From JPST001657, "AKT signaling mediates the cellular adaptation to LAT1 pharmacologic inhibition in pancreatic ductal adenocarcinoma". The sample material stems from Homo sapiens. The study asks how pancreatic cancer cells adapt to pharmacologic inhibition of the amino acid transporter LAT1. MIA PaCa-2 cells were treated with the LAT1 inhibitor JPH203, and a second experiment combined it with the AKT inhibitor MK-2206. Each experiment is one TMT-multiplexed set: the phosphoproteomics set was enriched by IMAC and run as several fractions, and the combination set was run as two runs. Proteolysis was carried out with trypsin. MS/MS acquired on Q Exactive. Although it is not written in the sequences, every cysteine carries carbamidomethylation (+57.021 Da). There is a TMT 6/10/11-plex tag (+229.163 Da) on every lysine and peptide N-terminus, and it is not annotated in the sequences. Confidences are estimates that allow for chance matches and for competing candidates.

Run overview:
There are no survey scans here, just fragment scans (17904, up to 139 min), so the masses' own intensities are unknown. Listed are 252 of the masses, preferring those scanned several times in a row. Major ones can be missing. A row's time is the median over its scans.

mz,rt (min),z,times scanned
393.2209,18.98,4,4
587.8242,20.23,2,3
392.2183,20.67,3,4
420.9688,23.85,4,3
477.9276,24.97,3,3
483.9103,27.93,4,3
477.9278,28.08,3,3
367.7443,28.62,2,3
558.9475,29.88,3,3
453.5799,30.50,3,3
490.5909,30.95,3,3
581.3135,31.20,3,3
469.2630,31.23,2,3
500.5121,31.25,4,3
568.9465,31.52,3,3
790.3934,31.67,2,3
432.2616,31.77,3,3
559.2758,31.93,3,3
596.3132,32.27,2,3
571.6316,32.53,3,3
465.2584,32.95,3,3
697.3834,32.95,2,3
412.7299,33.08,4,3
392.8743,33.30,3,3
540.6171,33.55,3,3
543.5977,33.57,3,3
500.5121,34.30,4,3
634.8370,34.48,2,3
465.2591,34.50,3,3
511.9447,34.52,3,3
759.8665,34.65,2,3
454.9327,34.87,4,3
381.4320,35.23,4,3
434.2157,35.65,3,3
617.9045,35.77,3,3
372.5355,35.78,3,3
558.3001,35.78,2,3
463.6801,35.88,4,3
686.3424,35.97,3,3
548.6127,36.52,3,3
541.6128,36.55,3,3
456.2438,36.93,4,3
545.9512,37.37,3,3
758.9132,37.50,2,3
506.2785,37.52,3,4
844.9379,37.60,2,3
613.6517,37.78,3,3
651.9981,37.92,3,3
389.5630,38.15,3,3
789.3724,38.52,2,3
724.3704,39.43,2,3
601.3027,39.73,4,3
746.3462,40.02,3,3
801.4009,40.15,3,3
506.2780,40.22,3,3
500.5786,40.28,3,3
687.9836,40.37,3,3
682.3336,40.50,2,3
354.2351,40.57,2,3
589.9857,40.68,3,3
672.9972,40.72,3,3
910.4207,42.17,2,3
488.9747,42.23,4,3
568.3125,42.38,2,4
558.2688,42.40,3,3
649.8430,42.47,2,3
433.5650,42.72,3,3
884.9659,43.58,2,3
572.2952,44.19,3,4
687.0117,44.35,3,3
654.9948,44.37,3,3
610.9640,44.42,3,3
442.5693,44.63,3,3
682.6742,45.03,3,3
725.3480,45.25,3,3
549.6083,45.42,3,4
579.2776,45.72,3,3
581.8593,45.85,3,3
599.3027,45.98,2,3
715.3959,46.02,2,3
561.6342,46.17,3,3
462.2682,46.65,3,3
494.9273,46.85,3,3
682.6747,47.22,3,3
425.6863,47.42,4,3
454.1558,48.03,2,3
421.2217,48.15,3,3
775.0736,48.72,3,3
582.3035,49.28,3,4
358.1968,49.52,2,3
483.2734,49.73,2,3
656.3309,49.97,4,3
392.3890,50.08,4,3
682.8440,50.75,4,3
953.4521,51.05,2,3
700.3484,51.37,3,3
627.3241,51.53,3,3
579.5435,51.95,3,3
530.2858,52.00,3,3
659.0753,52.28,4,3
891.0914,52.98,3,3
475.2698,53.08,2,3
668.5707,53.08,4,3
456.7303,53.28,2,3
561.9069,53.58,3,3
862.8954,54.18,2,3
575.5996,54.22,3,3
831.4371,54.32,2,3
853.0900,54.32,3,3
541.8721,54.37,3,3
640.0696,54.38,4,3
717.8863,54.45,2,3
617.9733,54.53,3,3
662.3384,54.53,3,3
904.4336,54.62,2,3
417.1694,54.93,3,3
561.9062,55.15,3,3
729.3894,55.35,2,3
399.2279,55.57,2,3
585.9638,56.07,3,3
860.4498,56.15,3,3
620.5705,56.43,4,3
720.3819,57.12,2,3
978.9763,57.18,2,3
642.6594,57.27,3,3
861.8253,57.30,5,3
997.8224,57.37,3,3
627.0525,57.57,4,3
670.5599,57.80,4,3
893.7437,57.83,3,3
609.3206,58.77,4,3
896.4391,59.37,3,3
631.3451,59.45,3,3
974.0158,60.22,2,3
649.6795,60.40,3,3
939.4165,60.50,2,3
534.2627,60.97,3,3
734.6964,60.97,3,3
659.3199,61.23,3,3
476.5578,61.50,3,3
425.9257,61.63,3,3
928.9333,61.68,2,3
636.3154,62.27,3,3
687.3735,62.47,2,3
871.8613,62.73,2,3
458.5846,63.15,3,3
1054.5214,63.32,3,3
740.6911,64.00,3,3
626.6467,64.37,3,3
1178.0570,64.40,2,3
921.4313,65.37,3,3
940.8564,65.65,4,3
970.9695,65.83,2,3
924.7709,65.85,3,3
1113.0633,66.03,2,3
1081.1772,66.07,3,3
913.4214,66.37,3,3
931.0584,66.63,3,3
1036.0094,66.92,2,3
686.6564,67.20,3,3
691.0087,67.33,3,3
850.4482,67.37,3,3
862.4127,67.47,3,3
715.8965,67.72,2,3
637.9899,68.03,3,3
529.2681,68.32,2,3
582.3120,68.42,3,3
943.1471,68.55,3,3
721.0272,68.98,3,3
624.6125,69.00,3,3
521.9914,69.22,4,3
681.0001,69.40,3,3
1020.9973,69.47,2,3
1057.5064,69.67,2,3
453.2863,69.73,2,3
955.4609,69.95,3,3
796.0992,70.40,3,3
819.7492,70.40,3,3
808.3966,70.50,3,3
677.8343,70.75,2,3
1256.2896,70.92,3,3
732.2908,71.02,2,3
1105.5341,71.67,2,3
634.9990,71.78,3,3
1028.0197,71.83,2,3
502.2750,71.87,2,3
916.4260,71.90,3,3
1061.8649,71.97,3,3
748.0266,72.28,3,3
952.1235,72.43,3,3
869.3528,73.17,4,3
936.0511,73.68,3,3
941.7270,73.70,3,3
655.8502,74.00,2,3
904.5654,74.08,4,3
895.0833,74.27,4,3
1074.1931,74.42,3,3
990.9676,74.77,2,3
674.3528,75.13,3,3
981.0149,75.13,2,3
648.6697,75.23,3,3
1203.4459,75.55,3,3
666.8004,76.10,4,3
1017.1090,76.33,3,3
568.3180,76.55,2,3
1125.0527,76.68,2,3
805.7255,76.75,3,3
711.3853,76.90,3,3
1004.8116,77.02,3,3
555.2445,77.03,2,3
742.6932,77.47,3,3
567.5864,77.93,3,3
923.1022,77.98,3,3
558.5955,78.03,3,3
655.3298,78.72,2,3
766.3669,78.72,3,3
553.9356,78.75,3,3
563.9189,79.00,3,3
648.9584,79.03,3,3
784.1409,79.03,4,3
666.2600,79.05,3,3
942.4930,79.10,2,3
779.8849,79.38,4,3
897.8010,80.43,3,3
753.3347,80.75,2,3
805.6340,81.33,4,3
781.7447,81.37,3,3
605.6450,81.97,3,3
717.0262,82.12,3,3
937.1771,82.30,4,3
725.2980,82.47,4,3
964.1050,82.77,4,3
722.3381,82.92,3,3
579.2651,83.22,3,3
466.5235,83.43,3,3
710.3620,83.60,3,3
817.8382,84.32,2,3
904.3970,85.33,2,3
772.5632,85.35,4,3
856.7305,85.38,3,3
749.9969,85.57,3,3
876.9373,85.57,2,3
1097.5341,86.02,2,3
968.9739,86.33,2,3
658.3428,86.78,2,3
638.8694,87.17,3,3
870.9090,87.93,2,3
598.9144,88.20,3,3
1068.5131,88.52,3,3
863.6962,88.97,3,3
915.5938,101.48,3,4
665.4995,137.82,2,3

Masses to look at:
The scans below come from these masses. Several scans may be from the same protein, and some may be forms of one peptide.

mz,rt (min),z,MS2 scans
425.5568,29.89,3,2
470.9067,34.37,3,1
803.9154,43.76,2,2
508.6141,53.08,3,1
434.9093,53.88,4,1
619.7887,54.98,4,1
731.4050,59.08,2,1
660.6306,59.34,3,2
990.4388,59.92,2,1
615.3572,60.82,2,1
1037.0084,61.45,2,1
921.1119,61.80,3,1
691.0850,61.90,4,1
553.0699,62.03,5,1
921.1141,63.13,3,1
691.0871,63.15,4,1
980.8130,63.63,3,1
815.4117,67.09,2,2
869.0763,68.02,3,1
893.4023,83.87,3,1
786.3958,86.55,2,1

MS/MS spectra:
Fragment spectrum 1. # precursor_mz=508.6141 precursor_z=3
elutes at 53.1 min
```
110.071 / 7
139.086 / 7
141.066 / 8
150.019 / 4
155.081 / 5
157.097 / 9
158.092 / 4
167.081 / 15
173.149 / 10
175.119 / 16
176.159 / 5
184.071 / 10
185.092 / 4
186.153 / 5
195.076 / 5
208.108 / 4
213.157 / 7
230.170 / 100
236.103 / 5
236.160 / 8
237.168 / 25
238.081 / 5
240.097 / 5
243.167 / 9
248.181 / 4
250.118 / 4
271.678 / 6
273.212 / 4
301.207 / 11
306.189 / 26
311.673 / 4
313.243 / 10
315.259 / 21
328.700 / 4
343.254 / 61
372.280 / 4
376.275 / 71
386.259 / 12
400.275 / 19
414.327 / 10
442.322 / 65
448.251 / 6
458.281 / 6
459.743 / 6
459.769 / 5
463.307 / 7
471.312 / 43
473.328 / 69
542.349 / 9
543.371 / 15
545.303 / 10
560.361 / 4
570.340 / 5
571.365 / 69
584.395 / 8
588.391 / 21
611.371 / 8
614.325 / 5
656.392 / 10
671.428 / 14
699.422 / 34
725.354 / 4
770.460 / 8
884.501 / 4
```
Sequence: LVEQANS[Phospho]PK 99%
Source protein: Pre-mRNA-splicing factor SLU7 (SLU7, O95391)
Matched peaks: 376.275 y1+; 473.328 y2+; 237.168 y2++; 343.254 b1+; 442.322 b2+; 571.365 b3+; 699.422 b4+; 770.460 b5+; 884.501 b6+; 542.349 y3-H3PO4+; 271.678 y3-H3PO4++; 656.392 y4-H3PO4+; 328.700 y4-H3PO4++; 315.259 a1+; 414.327 a2+; 543.371 a3+; 671.428 a4+; 230.170 cleaved tag

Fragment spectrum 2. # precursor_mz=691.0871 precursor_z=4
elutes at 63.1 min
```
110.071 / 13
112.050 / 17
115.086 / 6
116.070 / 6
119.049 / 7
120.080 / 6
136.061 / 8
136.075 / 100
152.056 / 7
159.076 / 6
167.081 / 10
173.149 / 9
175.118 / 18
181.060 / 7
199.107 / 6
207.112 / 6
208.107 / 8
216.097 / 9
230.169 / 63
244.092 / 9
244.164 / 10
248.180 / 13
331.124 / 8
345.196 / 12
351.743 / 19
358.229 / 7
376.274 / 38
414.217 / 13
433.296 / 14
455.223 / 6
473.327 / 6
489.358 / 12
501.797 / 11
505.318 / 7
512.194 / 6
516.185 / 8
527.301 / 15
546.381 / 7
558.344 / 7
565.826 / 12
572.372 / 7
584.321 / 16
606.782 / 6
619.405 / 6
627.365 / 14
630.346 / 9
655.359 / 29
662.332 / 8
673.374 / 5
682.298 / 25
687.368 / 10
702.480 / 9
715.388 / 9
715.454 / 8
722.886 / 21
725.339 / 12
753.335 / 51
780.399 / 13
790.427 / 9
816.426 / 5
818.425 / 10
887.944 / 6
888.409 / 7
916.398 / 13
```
Sequence: DS[Phospho]LGAYASQDANEQGQDLGKR 99%
Source protein: 182 kDa tankyrase-1-binding protein (TNKS1BP1, Q9C0C2)
Matched peaks: 175.118 y1+; 702.480 y4+; 351.743 y4++; 501.797 y7++; 565.826 y8++; 630.346 y9++; 687.368 y10++; 722.886 y11++; 780.399 y12++; 887.944 y14++; 345.196 b1+; 512.194 b2+; 682.298 b4+; 753.335 b5+; 916.398 b6+; 572.372 y3-NH3+; 414.217 b2-H3PO4+; 527.301 b3-H3PO4+; 584.321 b4-H3PO4+; 655.359 b5-H3PO4+; 818.425 b6-H3PO4+; 725.339 a5+; 888.409 a6+; 159.076 int AS; 216.097 int SQ; 244.092 int QD; 331.124 int SQD; 136.075 imm(Y); 230.169 cleaved tag

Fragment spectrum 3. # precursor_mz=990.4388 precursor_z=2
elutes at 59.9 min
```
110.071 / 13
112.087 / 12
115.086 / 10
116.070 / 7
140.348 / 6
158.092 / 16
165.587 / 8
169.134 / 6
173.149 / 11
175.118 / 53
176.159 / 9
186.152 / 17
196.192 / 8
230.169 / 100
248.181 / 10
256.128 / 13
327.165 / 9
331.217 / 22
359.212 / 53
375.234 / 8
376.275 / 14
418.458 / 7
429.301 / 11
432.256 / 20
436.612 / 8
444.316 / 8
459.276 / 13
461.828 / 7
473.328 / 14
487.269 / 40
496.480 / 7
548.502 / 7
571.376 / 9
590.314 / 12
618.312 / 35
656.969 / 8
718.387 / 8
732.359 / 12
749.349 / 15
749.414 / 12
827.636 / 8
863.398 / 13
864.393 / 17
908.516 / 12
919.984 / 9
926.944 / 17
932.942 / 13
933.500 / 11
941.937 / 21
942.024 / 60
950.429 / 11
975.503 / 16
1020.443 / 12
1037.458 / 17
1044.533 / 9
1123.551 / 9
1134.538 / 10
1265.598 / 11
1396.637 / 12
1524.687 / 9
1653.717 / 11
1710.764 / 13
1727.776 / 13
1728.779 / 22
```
Sequence: EQMMNSSISSGS[Phospho]GSLR 40%; alternatively EQMMNSSIS[Phospho]SGSGSLR 35%; alternatively EQMMNSSISS[Phospho]GSGSLR 20%
The doubt is over which residue is modified.
Source protein: Disks large homolog 1 (DLG1, Q12959)
Matched peaks, assuming the first: 175.118 y1+; 375.234 y3+; 432.256 y4+; 359.212 b1+; 487.269 b2+; 618.312 b3+; 749.349 b4+; 863.398 b5+; 950.429 b6+; 1037.458 b7+; 158.092 y1-NH3+; 732.359 y8-H3PO4+; 331.217 a1+; 459.276 a2+; 590.314 a3+; 112.087 imm(R-NH3); 230.169 cleaved tag

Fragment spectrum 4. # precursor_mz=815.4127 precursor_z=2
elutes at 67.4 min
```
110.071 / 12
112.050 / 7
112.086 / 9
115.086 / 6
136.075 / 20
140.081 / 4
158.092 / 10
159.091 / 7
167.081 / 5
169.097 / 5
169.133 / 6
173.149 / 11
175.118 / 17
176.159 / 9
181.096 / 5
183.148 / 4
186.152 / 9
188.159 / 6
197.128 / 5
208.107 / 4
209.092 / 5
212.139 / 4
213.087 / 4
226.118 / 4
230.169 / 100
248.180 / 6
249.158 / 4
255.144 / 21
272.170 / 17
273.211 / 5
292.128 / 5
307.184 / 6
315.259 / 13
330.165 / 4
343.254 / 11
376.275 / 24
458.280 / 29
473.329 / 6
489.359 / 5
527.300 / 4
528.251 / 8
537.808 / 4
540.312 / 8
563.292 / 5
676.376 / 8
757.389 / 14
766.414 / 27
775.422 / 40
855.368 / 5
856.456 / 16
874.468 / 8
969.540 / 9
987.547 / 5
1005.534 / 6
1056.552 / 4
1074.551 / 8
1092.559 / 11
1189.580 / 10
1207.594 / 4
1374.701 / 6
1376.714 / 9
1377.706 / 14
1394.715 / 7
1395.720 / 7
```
Sequence: IDS[Phospho]TEVIYQPR 90%
Source protein: Serine/threonine-protein kinase STK11 (STK11, Q15831)
Matched peaks: 175.118 y1+; 272.170 y2+; 563.292 y4+; 676.376 y5+; 1005.534 y8+; 343.254 b1+; 458.280 b2+; 855.368 b5+; 158.092 y1-NH3+; 255.144 y2-NH3+; 1074.551 y9-H3PO4+; 1189.580 y10-H3PO4+; 527.300 b3-H3PO4+; 757.389 b5-H3PO4+; 856.456 b6-H3PO4+; 969.540 b7-H3PO4+; 315.259 a1+; 766.414 precursor-H3PO4++; 330.165 int TEV; 112.086 imm(R-NH3); 136.075 imm(Y); 230.169 cleaved tag

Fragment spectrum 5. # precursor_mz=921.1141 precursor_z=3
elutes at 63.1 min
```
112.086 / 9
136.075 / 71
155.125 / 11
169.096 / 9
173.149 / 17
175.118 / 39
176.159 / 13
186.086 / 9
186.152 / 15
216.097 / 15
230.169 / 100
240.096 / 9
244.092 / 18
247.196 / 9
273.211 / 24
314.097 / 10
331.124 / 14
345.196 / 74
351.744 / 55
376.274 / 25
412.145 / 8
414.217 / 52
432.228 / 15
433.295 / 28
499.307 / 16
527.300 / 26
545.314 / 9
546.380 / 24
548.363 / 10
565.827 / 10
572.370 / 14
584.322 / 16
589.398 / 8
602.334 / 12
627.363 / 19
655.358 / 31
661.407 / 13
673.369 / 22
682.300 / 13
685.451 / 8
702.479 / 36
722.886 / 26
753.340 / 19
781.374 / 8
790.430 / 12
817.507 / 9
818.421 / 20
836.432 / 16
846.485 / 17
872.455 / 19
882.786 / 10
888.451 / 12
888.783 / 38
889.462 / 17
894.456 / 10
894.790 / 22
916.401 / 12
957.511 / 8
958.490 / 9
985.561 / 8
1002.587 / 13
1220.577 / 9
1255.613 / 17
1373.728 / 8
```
Same neutral mass as scan 2, at another charge and at about the same time. Recurring here: that scan's b4+, b5+, b6+, y1+, y4+, y4++, y8++ and y11++.
Sequence: DS[Phospho]LGAYASQDANEQGQDLGKR 99%
Source protein: 182 kDa tankyrase-1-binding protein (TNKS1BP1, Q9C0C2)
Matched peaks: 175.118 y1+; 589.398 y3+; 702.479 y4+; 351.744 y4++; 817.507 y5+; 1002.587 y7+; 565.827 y8++; 1373.728 y10+; 722.886 y11++; 345.196 b1+; 682.300 b4+; 753.340 b5+; 916.401 b6+; 572.370 y3-NH3+; 685.451 y4-NH3+; 985.561 y7-NH3+; 414.217 b2-H3PO4+; 527.300 b3-H3PO4+; 584.322 b4-H3PO4+; 655.358 b5-H3PO4+; 818.421 b6-H3PO4+; 889.462 b7-H3PO4+; 888.451 precursor-H3PO4+++; 186.086 int AN; 216.097 int SQ; 244.092 int QD; 331.124 int SQD; 112.086 imm(R-NH3); 136.075 imm(Y); 230.169 cleaved tag

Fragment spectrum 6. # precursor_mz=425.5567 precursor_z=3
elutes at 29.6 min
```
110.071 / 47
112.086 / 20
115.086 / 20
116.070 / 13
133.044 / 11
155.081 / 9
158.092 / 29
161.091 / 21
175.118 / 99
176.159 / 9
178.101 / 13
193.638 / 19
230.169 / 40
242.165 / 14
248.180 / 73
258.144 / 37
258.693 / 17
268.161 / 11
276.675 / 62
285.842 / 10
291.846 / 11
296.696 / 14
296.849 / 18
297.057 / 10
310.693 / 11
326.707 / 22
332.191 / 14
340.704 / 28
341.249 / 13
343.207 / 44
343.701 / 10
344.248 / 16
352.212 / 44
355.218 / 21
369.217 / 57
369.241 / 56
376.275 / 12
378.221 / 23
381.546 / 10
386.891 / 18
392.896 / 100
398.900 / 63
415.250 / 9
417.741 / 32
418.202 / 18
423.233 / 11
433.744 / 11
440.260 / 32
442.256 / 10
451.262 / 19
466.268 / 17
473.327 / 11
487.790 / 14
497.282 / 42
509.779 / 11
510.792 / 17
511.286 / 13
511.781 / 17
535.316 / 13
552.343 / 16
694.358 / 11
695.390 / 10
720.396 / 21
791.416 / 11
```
Sequence: RPS[Phospho]QGPPAR 99%
Source protein: 182 kDa tankyrase-1-binding protein (TNKS1BP1, Q9C0C2)
Matched peaks: 175.118 y1+; 343.207 y3+; 440.260 y4+; 497.282 y5+; 193.638 b1++; 242.165 b2++; 418.202 b5++; 158.092 y1-NH3+; 423.233 y4-NH3+; 694.358 y7-H3PO4+; 791.416 y8-H3PO4+; 552.343 b3-H3PO4+; 276.675 b3-H3PO4++; 340.704 b4-H3PO4++; 369.217 b5-H3PO4++; 417.741 b6-H3PO4++; 466.268 b7-H3PO4++; 392.896 precursor-H3PO4+++; 155.081 int GP; 112.086 imm(R-NH3); 230.169 cleaved tag

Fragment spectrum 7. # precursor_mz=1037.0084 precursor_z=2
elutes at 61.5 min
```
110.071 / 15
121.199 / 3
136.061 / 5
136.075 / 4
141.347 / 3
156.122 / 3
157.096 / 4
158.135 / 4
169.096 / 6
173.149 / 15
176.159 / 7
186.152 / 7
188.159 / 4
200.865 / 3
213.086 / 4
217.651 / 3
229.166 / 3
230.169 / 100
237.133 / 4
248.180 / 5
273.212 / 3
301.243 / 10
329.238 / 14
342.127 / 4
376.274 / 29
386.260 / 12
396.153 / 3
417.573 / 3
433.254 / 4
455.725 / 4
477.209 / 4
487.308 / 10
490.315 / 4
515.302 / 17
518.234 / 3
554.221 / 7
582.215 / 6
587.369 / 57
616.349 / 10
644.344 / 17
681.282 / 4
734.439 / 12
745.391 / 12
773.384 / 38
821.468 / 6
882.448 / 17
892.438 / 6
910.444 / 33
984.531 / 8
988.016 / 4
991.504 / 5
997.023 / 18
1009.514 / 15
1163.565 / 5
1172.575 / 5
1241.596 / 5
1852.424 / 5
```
Sequence: VGEEEHVYS[Phospho]FPNK 95%
Source protein: Paxillin (PXN, P49023)
Matched peaks: 376.274 y1+; 490.315 y2+; 587.369 y3+; 734.439 y4+; 1163.565 y7+; 329.238 b1+; 386.260 b2+; 515.302 b3+; 644.344 b4+; 773.384 b5+; 910.444 b6+; 455.725 b6++; 1009.514 b7+; 1172.575 b8+; 892.438 b6-H2O+; 991.504 b7-H2O+; 1241.596 b9-H3PO4+; 301.243 a1+; 487.308 a3+; 616.349 a4+; 745.391 a5+; 882.448 a6+; 988.016 precursor-H3PO4++; 237.133 int HV; 396.153 int EEH; 110.071 imm(H); 136.075 imm(Y); 230.169 cleaved tag

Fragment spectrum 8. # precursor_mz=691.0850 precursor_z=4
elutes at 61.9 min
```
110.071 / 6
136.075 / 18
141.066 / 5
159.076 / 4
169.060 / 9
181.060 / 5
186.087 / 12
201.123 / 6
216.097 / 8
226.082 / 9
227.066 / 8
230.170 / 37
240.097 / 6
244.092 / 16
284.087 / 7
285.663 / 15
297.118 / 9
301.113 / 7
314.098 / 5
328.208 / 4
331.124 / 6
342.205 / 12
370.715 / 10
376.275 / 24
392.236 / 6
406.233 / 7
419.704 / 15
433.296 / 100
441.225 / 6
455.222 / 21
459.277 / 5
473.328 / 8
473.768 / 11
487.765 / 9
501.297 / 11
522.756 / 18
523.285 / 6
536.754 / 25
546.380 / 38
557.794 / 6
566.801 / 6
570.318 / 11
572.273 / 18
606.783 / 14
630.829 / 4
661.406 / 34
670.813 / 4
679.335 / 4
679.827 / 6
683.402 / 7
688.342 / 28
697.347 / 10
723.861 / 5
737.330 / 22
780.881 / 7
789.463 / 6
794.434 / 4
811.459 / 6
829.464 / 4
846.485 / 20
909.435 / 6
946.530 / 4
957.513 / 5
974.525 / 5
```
Sequence: RDS[Phospho]LGAYASQDANEQGQDLGK 99%
Source protein: 182 kDa tankyrase-1-binding protein (TNKS1BP1, Q9C0C2)
Matched peaks: 376.275 y1+; 433.296 y2+; 546.380 y3+; 661.406 y4+; 789.463 y5+; 846.485 y6+; 501.297 b2+; 419.704 b5++; 909.435 b6+; 455.222 b6++; 536.754 b7++; 572.273 b8++; 737.330 b11++; 829.464 y6-NH3+; 957.513 y7-NH3+; 570.318 b3-H3PO4+; 285.663 b3-H3PO4++; 683.402 b4-H3PO4+; 342.205 b4-H3PO4++; 370.715 b5-H3PO4++; 811.459 b6-H3PO4+; 406.233 b6-H3PO4++; 974.525 b7-H3PO4+; 487.765 b7-H3PO4++; 523.285 b8-H3PO4++; 566.801 b9-H3PO4++; 606.783 b9-H2O++; 630.829 b10-H3PO4++; 670.813 b10-H2O++; 688.342 b11-H3PO4++; 723.861 b12-H3PO4++; 780.881 b13-H3PO4++; 141.066 int AS-H2O; 159.076 int AS; 186.087 int AN; 216.097 int SQ; 244.092 int QD; 301.113 int DAN; 331.124 int SQD; 136.075 imm(Y); 230.170 cleaved tag

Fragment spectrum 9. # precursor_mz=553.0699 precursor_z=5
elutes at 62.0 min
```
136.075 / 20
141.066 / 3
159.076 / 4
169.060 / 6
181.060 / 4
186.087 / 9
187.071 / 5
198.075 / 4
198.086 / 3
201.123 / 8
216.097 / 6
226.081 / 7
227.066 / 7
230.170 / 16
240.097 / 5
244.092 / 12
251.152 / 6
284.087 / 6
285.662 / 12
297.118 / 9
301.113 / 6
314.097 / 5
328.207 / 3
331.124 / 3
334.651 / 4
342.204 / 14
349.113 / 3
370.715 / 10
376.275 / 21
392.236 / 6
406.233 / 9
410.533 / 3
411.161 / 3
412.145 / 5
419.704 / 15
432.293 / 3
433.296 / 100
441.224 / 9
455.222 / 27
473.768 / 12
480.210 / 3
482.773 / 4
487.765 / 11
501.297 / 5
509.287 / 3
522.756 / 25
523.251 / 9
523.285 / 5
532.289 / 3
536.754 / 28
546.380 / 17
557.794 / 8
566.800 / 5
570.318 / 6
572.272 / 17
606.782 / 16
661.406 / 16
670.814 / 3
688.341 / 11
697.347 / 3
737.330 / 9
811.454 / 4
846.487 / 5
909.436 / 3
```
Same neutral mass as scan 8, at another charge and at about the same time. Recurring here: scan 8's b7++, b8++, b11++, y1+, y2+, y3+, y4+ and y6+.
Sequence: RDS[Phospho]LGAYASQDANEQGQDLGK 99%
Source protein: 182 kDa tankyrase-1-binding protein (TNKS1BP1, Q9C0C2)
Matched peaks: 376.275 y1+; 433.296 y2+; 546.380 y3+; 661.406 y4+; 846.487 y6+; 501.297 b2+; 251.152 b2++; 334.651 b3++; 419.704 b5++; 909.436 b6+; 455.222 b6++; 536.754 b7++; 572.272 b8++; 737.330 b11++; 570.318 b3-H3PO4+; 285.662 b3-H3PO4++; 342.204 b4-H3PO4++; 370.715 b5-H3PO4++; 811.454 b6-H3PO4+; 406.233 b6-H3PO4++; 487.765 b7-H3PO4++; 523.285 b8-H3PO4++; 566.800 b9-H3PO4++; 606.782 b9-H2O++; 670.814 b10-H2O++; 688.341 b11-H3PO4++; 141.066 int AS-H2O; 159.076 int AS; 186.087 int AN; 187.071 int DA; 198.086 int SQ-H2O; 216.097 int SQ; 244.092 int QD; 301.113 int DAN; 331.124 int SQD; 136.075 imm(Y); 230.170 cleaved tag

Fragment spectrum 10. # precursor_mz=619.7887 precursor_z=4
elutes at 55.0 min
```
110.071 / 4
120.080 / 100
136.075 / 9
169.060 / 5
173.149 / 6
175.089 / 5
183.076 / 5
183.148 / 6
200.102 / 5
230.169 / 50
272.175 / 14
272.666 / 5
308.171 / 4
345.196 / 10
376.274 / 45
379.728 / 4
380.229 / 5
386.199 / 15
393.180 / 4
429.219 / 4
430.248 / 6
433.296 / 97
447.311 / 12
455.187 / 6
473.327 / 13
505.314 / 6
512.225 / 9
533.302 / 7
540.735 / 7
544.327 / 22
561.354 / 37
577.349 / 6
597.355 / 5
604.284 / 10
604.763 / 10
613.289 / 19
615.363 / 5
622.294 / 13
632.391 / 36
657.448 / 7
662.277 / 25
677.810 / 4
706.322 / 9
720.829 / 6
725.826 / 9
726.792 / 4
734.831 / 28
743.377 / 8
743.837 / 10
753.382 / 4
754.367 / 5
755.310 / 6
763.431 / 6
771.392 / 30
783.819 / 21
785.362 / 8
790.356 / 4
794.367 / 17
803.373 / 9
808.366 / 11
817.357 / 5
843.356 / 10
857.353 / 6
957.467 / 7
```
Sequence: DGGRSS[Phospho]PGGQDEGGFMAQGK 80%; alternatively DGGRS[Phospho]SPGGQDEGGFMAQGK 20%
The doubt is over which residue is modified.
Source protein: Paxillin (PXN, P49023)
Matched peaks, assuming the first: 376.274 y1+; 433.296 y2+; 561.354 y3+; 632.391 y4+; 763.431 y5+; 345.196 b1+; 308.171 b4++; 512.225 b8++; 540.735 b9++; 604.763 b10++; 662.277 b11++; 726.792 b12++; 755.310 b13++; 783.819 b14++; 857.353 b15++; 544.327 y3-NH3+; 272.666 y3-NH3++; 615.363 y4-NH3+; 771.392 b6-H3PO4+; 386.199 b6-H3PO4++; 613.289 b11-H3PO4++; 677.810 b12-H3PO4++; 706.322 b13-H3PO4++; 734.831 b14-H3PO4++; 808.366 b15-H3PO4++; 200.102 int AQ; 455.187 int PGGQD; 120.080 imm(F); 230.169 cleaved tag

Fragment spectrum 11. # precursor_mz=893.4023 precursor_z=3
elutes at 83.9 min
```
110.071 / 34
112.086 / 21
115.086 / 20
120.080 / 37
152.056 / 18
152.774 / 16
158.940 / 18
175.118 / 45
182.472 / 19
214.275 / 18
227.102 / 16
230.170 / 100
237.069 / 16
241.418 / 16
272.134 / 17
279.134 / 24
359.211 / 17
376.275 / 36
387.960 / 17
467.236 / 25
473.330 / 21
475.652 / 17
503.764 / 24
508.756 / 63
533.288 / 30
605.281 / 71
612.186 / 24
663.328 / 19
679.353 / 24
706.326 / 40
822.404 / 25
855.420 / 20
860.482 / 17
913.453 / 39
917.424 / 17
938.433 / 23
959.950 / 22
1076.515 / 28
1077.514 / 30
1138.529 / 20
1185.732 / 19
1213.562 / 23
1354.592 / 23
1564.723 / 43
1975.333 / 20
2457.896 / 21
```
Sequence: EMDTART[Phospho]PLSEAEFEEIMNR 99%
Source protein: Cleavage and polyadenylation specificity factor subunit 6 (CPSF6, Q16630)
Matched peaks: 175.118 y1+; 533.288 y4+; 938.433 y7+; 1138.529 y9+; 1354.592 y11+; 1564.723 y13+; 359.211 b1+; 605.281 b3+; 706.326 b4+; 467.236 b6++; 272.134 y2-NH3+; 508.756 b7-H3PO4++; 959.950 b15-H3PO4++; 112.086 imm(R-NH3); 120.080 imm(F); 230.170 cleaved tag

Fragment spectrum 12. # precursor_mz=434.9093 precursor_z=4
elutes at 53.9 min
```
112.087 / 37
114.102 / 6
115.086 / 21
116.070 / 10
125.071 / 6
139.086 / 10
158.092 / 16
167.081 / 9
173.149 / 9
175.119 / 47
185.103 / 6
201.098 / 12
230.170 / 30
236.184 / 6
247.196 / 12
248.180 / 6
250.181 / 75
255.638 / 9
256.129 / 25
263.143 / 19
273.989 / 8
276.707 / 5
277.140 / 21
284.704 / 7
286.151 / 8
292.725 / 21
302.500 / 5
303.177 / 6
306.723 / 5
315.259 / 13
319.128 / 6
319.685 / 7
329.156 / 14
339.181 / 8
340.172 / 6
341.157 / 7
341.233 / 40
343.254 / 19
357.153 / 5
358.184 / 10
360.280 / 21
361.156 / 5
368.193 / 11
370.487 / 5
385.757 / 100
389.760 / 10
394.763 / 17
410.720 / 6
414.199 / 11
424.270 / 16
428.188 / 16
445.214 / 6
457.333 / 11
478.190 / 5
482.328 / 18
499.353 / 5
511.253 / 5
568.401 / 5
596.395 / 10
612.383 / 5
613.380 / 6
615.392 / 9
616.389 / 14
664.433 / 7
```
Sequence: no peptide assigned

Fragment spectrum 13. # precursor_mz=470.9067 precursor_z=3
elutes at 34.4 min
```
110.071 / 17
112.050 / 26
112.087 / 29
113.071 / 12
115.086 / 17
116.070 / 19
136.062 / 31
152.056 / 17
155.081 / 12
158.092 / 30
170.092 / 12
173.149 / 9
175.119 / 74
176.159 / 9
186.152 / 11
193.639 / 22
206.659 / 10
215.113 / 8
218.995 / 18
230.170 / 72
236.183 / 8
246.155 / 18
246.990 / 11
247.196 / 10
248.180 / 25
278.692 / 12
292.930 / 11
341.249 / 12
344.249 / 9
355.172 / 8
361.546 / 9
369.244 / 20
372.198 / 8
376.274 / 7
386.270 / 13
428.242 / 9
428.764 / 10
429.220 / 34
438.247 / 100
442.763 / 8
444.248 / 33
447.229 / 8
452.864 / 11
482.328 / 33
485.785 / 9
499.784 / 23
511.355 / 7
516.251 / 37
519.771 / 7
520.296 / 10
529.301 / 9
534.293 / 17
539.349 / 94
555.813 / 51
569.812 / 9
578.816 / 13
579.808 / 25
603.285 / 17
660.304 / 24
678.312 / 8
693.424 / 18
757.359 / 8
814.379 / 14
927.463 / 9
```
Sequence: RLGPGSSGGS[Phospho]AR 90%; alternatively RLGPGSS[Phospho]GGSAR 5%
The doubt is over which residue is modified.
Source protein: Transmembrane protein 11, mitochondrial (TMEM11, P17152)
Matched peaks, assuming the first: 175.119 y1+; 246.155 y2+; 386.270 b1+; 193.639 b1++; 278.692 b3++; 442.763 b7++; 499.784 b9++; 158.092 y1-NH3+; 372.198 y4-H3PO4+; 429.220 y5-H3PO4+; 215.113 y5-H3PO4++; 516.251 y6-H3PO4+; 603.285 y7-H3PO4+; 660.304 y8-H3PO4+; 757.359 y9-H3PO4+; 814.379 y10-H3PO4+; 927.463 y11-H3PO4+; 482.328 b2-NH3+; 539.349 b3-NH3+; 693.424 b5-NH3+; 534.293 b10-H3PO4++; 569.812 b11-H3PO4++; 438.247 precursor-H3PO4+++; 155.081 int GP; 112.087 imm(R-NH3); 230.170 cleaved tag

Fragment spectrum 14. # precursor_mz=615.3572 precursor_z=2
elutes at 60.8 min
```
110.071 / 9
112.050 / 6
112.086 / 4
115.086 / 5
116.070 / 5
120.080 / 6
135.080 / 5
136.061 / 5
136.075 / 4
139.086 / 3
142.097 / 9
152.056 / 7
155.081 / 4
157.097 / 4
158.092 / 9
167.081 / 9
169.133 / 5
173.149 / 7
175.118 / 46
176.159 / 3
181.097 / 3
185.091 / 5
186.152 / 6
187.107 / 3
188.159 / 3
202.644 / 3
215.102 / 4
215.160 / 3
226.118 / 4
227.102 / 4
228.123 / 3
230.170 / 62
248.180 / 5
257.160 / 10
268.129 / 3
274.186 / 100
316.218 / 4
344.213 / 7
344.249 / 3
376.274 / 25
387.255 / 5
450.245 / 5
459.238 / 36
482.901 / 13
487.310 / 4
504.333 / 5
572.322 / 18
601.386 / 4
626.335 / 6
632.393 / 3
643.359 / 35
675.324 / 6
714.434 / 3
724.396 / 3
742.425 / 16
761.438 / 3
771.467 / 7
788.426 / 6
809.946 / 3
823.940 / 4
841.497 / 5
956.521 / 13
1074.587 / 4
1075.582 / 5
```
Sequence: NDLAVVDVR 99%
Source protein: Nucleolin (NCL, P19338)
Matched peaks: 175.118 y1+; 274.186 y2+; 771.467 y7+; 344.213 b1+; 459.238 b2+; 572.322 b3+; 643.359 b4+; 742.425 b5+; 841.497 b6+; 956.521 b7+; 158.092 y1-NH3+; 257.160 y2-NH3+; 626.335 b4-NH3+; 316.218 a1+; 714.434 a5+; 187.107 int VD-CO; 215.102 int VD; 112.086 imm(R-NH3); 230.170 cleaved tag

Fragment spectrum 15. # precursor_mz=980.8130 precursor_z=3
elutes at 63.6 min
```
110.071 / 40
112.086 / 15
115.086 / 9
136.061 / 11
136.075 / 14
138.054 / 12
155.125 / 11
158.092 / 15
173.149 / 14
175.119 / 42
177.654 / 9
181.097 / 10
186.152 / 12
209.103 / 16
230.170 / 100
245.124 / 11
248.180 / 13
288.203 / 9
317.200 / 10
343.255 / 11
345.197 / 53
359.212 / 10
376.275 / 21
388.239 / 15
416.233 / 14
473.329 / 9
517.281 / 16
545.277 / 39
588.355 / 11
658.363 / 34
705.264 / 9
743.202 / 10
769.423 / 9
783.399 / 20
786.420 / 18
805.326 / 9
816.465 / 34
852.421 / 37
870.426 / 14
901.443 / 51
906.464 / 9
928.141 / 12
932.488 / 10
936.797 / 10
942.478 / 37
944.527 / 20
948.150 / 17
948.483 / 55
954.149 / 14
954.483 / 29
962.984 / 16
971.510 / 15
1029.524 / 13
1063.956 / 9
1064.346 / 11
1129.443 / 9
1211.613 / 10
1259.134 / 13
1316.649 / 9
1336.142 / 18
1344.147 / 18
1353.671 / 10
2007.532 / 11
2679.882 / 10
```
Sequence: DAELQDQEFGKRDS[Phospho]LGTYSSR 95%
Source protein: 182 kDa tankyrase-1-binding protein (TNKS1BP1, Q9C0C2)
Matched peaks: 175.119 y1+; 783.399 y7+; 345.197 b1+; 416.233 b2+; 545.277 b3+; 658.363 b4+; 786.420 b5+; 901.443 b6+; 158.092 y1-NH3+; 245.124 y2-NH3+; 852.421 y8-H3PO4+; 769.423 y12-H3PO4++; 971.510 y15-H3PO4++; 317.200 a1+; 388.239 a2+; 517.281 a3+; 948.150 precursor-H3PO4+++; 112.086 imm(R-NH3); 136.075 imm(Y); 230.170 cleaved tag; 948.483 precursor-H3PO4+++ isotope

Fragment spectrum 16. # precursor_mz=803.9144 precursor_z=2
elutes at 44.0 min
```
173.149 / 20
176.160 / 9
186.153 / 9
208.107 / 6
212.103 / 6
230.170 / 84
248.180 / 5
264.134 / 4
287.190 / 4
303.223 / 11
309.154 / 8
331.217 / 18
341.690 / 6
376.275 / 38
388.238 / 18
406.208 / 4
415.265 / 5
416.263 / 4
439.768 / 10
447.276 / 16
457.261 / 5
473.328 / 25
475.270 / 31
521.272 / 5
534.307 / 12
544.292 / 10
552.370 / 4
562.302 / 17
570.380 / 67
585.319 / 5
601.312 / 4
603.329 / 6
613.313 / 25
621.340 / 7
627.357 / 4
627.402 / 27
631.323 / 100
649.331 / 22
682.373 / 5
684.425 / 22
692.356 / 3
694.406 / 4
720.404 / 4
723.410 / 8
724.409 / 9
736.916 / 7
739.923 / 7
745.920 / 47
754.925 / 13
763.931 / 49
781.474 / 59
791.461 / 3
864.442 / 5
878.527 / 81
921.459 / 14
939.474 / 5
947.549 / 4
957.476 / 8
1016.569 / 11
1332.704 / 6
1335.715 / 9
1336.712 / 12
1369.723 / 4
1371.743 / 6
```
Sequence: TGSSS[Phospho]PPGGPPK 99%
Source protein: Paxillin (PXN, P49023)
Matched peaks: 376.275 y1+; 473.328 y2+; 570.380 y3+; 627.402 y4+; 684.425 y5+; 781.474 y6+; 878.527 y7+; 439.768 y7++; 331.217 b1+; 388.238 b2+; 475.270 b3+; 562.302 b4+; 552.370 y3-H2O+; 947.549 y8-H3PO4+; 457.261 b3-H2O+; 544.292 b4-H2O+; 631.323 b5-H3PO4+; 939.474 b9-H3PO4+; 303.223 a1+; 447.276 a3+; 534.307 a4+; 754.925 precursor-H3PO4++; 212.103 int PGG; 309.154 int PPGG; 406.208 int PPGGP; 230.170 cleaved tag

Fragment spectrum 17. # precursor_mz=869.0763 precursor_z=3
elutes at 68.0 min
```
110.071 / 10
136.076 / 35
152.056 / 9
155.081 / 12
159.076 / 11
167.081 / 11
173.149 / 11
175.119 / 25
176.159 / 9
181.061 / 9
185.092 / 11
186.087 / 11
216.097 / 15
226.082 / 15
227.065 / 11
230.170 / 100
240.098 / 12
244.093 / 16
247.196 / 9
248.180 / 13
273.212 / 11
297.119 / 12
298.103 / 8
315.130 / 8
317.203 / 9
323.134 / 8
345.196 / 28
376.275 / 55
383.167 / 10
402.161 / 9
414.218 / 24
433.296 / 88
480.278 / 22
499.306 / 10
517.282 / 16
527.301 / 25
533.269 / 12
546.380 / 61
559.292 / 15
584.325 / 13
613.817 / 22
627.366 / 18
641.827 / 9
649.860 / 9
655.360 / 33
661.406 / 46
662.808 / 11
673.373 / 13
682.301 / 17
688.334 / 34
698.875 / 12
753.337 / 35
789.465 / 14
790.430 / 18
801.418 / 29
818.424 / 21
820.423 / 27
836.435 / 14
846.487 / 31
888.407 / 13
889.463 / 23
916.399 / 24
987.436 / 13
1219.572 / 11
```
Compared with scan 8, this peptide measures about 156.10 Da lighter. Recurring here: that scan's y1+, y2+, y3+, y4+, y5+ and y6+. Moved by the same mass: scan 8's b2+ to 345.196 (b1+ here), b6+ to 753.337 (b5+ here).
Sequence: DS[Phospho]LGAYASQDANEQGQDLGK 99%
Source protein: 182 kDa tankyrase-1-binding protein (TNKS1BP1, Q9C0C2)
Matched peaks: 376.275 y1+; 433.296 y2+; 546.380 y3+; 661.406 y4+; 789.465 y5+; 846.487 y6+; 345.196 b1+; 682.301 b4+; 753.337 b5+; 916.399 b6+; 987.436 b7+; 414.218 b2-H3PO4+; 527.301 b3-H3PO4+; 584.325 b4-H3PO4+; 655.360 b5-H3PO4+; 818.424 b6-H3PO4+; 889.463 b7-H3PO4+; 1219.572 b10-H3PO4+; 317.203 a1+; 888.407 a6+; 159.076 int AS; 186.087 int AN; 216.097 int SQ; 244.093 int QD; 315.130 int QDA; 402.161 int ASQD; 136.076 imm(Y); 230.170 cleaved tag

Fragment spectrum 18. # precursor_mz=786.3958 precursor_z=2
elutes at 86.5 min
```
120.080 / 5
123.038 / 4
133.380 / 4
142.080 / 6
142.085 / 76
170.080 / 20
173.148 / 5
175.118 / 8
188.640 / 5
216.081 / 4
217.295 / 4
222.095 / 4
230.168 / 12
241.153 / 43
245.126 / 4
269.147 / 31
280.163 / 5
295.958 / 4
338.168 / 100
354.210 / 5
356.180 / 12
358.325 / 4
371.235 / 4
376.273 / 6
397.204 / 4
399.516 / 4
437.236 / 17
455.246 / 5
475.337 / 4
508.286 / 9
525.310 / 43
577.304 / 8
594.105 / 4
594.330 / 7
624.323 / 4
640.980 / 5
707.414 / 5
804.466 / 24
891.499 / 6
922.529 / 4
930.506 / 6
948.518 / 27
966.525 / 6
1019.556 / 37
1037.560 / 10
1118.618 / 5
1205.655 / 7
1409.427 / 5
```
Sequence: no peptide assigned

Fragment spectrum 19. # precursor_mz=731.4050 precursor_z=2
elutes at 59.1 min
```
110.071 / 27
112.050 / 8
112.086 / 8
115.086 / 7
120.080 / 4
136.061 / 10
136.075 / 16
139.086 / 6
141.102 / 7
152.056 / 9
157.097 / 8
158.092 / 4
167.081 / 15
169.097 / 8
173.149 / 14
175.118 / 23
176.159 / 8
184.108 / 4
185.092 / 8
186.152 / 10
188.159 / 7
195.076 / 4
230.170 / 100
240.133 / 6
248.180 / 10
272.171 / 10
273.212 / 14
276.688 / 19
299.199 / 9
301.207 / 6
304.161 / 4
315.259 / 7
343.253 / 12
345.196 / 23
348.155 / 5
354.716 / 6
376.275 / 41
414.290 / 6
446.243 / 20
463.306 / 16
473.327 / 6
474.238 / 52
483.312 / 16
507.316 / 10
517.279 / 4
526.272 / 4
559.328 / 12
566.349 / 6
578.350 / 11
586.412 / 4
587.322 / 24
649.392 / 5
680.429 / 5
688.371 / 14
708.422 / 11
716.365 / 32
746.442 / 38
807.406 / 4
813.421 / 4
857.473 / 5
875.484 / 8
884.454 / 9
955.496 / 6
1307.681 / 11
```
Sequence: DEIEPAAMK 99%
Source protein: Nucleolin (NCL, P19338)
Matched peaks: 376.275 y1+; 507.316 y2+; 578.350 y3+; 649.392 y4+; 746.442 y5+; 875.484 y6+; 345.196 b1+; 474.238 b2+; 587.322 b3+; 716.365 b4+; 813.421 b5+; 884.454 b6+; 955.496 b7+; 857.473 y6-H2O+; 446.243 a2+; 559.328 a3+; 688.371 a4+; 240.133 int PAA; 230.170 cleaved tag

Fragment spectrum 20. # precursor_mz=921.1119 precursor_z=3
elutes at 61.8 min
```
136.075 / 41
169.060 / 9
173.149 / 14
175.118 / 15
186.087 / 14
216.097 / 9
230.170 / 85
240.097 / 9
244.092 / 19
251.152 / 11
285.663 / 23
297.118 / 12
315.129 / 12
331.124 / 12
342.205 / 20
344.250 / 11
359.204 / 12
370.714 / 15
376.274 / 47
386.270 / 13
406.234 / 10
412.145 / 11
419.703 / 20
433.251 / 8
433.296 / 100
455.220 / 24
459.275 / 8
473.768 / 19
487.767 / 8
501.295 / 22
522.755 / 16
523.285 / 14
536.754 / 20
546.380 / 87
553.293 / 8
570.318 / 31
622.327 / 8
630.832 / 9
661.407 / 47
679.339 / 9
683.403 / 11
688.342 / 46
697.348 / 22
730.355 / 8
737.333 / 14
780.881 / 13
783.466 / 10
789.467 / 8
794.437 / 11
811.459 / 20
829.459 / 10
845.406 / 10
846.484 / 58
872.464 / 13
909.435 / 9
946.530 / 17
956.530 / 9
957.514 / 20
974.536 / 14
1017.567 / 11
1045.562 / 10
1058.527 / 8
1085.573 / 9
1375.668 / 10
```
The same neutral mass as scan 9, at another charge and at about the same time. Shared peaks include that scan's b6++, b7++, b11++, y1+, y2+, y3+, y4+ and y6+.
Sequence: RDS[Phospho]LGAYASQDANEQGQDLGK 99%
Source protein: 182 kDa tankyrase-1-binding protein (TNKS1BP1, Q9C0C2)
Matched peaks: 376.274 y1+; 433.296 y2+; 546.380 y3+; 661.407 y4+; 789.467 y5+; 846.484 y6+; 974.536 y7+; 845.406 y14++; 386.270 b1+; 501.295 b2+; 251.152 b2++; 419.703 b5++; 909.435 b6+; 455.220 b6++; 536.754 b7++; 737.333 b11++; 829.459 y6-NH3+; 956.530 y7-H2O+; 957.514 y7-NH3+; 1085.573 y8-H2O+; 570.318 b3-H3PO4+; 285.663 b3-H3PO4++; 683.403 b4-H3PO4+; 342.205 b4-H3PO4++; 370.714 b5-H3PO4++; 811.459 b6-H3PO4+; 406.234 b6-H3PO4++; 487.767 b7-H3PO4++; 1045.562 b8-H3PO4+; 523.285 b8-H3PO4++; 630.832 b10-H3PO4++; 1375.668 b11-H3PO4+; 688.342 b11-H3PO4++; 780.881 b13-H3PO4++; 186.087 int AN; 216.097 int SQ; 244.092 int QD; 315.129 int QDA; 331.124 int SQD; 136.075 imm(Y); 230.170 cleaved tag

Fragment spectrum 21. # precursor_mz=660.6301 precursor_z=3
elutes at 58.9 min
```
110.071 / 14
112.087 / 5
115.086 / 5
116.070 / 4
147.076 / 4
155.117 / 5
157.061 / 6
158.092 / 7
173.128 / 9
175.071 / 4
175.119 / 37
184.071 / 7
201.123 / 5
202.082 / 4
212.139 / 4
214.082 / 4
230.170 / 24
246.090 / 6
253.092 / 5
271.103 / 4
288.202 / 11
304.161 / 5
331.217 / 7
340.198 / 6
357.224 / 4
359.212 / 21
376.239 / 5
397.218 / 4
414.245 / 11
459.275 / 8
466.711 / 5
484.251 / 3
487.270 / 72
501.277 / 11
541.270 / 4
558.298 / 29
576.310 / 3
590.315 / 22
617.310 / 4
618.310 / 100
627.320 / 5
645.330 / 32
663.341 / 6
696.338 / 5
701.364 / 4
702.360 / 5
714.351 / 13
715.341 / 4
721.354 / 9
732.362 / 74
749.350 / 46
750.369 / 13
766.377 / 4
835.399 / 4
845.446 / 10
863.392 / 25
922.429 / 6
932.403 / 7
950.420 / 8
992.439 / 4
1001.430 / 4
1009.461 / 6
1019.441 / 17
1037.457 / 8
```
Sequence: EQMMNSSISSGSGS[Phospho]LR 85%; alternatively EQMMNSSISSGS[Phospho]GSLR 5%
The doubt is over which residue is modified.
Source protein: Disks large homolog 1 (DLG1, Q12959)
Matched peaks, assuming the first: 175.119 y1+; 288.202 y2+; 359.212 b1+; 487.270 b2+; 618.310 b3+; 749.350 b4+; 863.392 b5+; 950.420 b6+; 1037.457 b7+; 158.092 y1-NH3+; 357.224 y3-H3PO4+; 414.245 y4-H3PO4+; 501.277 y5-H3PO4+; 558.298 y6-H3PO4+; 645.330 y7-H3PO4+; 732.362 y8-H3PO4+; 845.446 y9-H3PO4+; 1019.441 b7-H2O+; 331.217 a1+; 459.275 a2+; 590.315 a3+; 721.354 a4+; 835.399 a5+; 922.429 a6+; 1009.461 a7+; 147.076 int SS-CO; 157.061 int SS-H2O; 173.128 int SI-CO; 175.071 int SS; 184.071 int NS-H2O; 201.123 int SI; 202.082 int NS; 246.090 int MN; 112.087 imm(R-NH3); 230.170 cleaved tag

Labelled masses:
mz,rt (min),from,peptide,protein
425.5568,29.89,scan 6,RPS[Phospho]QGPPAR,TNKS1BP1
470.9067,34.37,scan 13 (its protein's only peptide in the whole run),RLGPGSSGGS[Phospho]AR (site uncertain),TMEM11 (rests on one peptide)
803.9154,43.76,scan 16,TGSSS[Phospho]PPGGPPK,PXN
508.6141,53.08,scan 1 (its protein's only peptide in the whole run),LVEQANS[Phospho]PK,SLU7 (rests on one peptide)
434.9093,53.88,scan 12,unlabelled,-
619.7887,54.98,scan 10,DGGRSS[Phospho]PGGQDEGGFMAQGK (site uncertain),PXN
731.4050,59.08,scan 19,DEIEPAAMK,NCL
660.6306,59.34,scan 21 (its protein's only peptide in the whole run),EQMMNSSISSGSGS[Phospho]LR (site uncertain),DLG1 (rests on one peptide)
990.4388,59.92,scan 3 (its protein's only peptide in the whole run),EQMMNSSISSGS[Phospho]GSLR (site uncertain),DLG1 (rests on one peptide)
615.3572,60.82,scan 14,NDLAVVDVR,NCL
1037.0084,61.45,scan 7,VGEEEHVYS[Phospho]FPNK,PXN
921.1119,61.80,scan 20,RDS[Phospho]LGAYASQDANEQGQDLGK,TNKS1BP1
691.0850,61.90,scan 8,RDS[Phospho]LGAYASQDANEQGQDLGK,TNKS1BP1
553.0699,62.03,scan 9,RDS[Phospho]LGAYASQDANEQGQDLGK,TNKS1BP1
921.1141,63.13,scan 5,DS[Phospho]LGAYASQDANEQGQDLGKR,TNKS1BP1
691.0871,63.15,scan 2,DS[Phospho]LGAYASQDANEQGQDLGKR,TNKS1BP1
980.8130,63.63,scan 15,DAELQDQEFGKRDS[Phospho]LGTYSSR,TNKS1BP1
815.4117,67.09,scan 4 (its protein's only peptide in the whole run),IDS[Phospho]TEVIYQPR,STK11 (rests on one peptide)
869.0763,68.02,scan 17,DS[Phospho]LGAYASQDANEQGQDLGK,TNKS1BP1
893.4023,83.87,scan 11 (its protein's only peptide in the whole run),EMDTART[Phospho]PLSEAEFEEIMNR,CPSF6 (rests on one peptide)
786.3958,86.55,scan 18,unlabelled,-

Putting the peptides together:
- Scans 2, 5, 6, 8, 9, 15, 17 and 20: 5 peptides of 182 kDa tankyrase-1-binding protein (TNKS1BP1, Q9C0C2). These scans cover residues 859-879, 891-912 and 1543-1551 of its 1729 residues.
- Scans 7, 10 and 16: 3 peptides of Paxillin (PXN, P49023). These scans cover residues 111-123 and 298-329 of its 591 residues.
- Scans 14 and 19: 2 peptides of Nucleolin (NCL, P19338). These scans cover residues 168-176 and 334-342 of its 710 residues.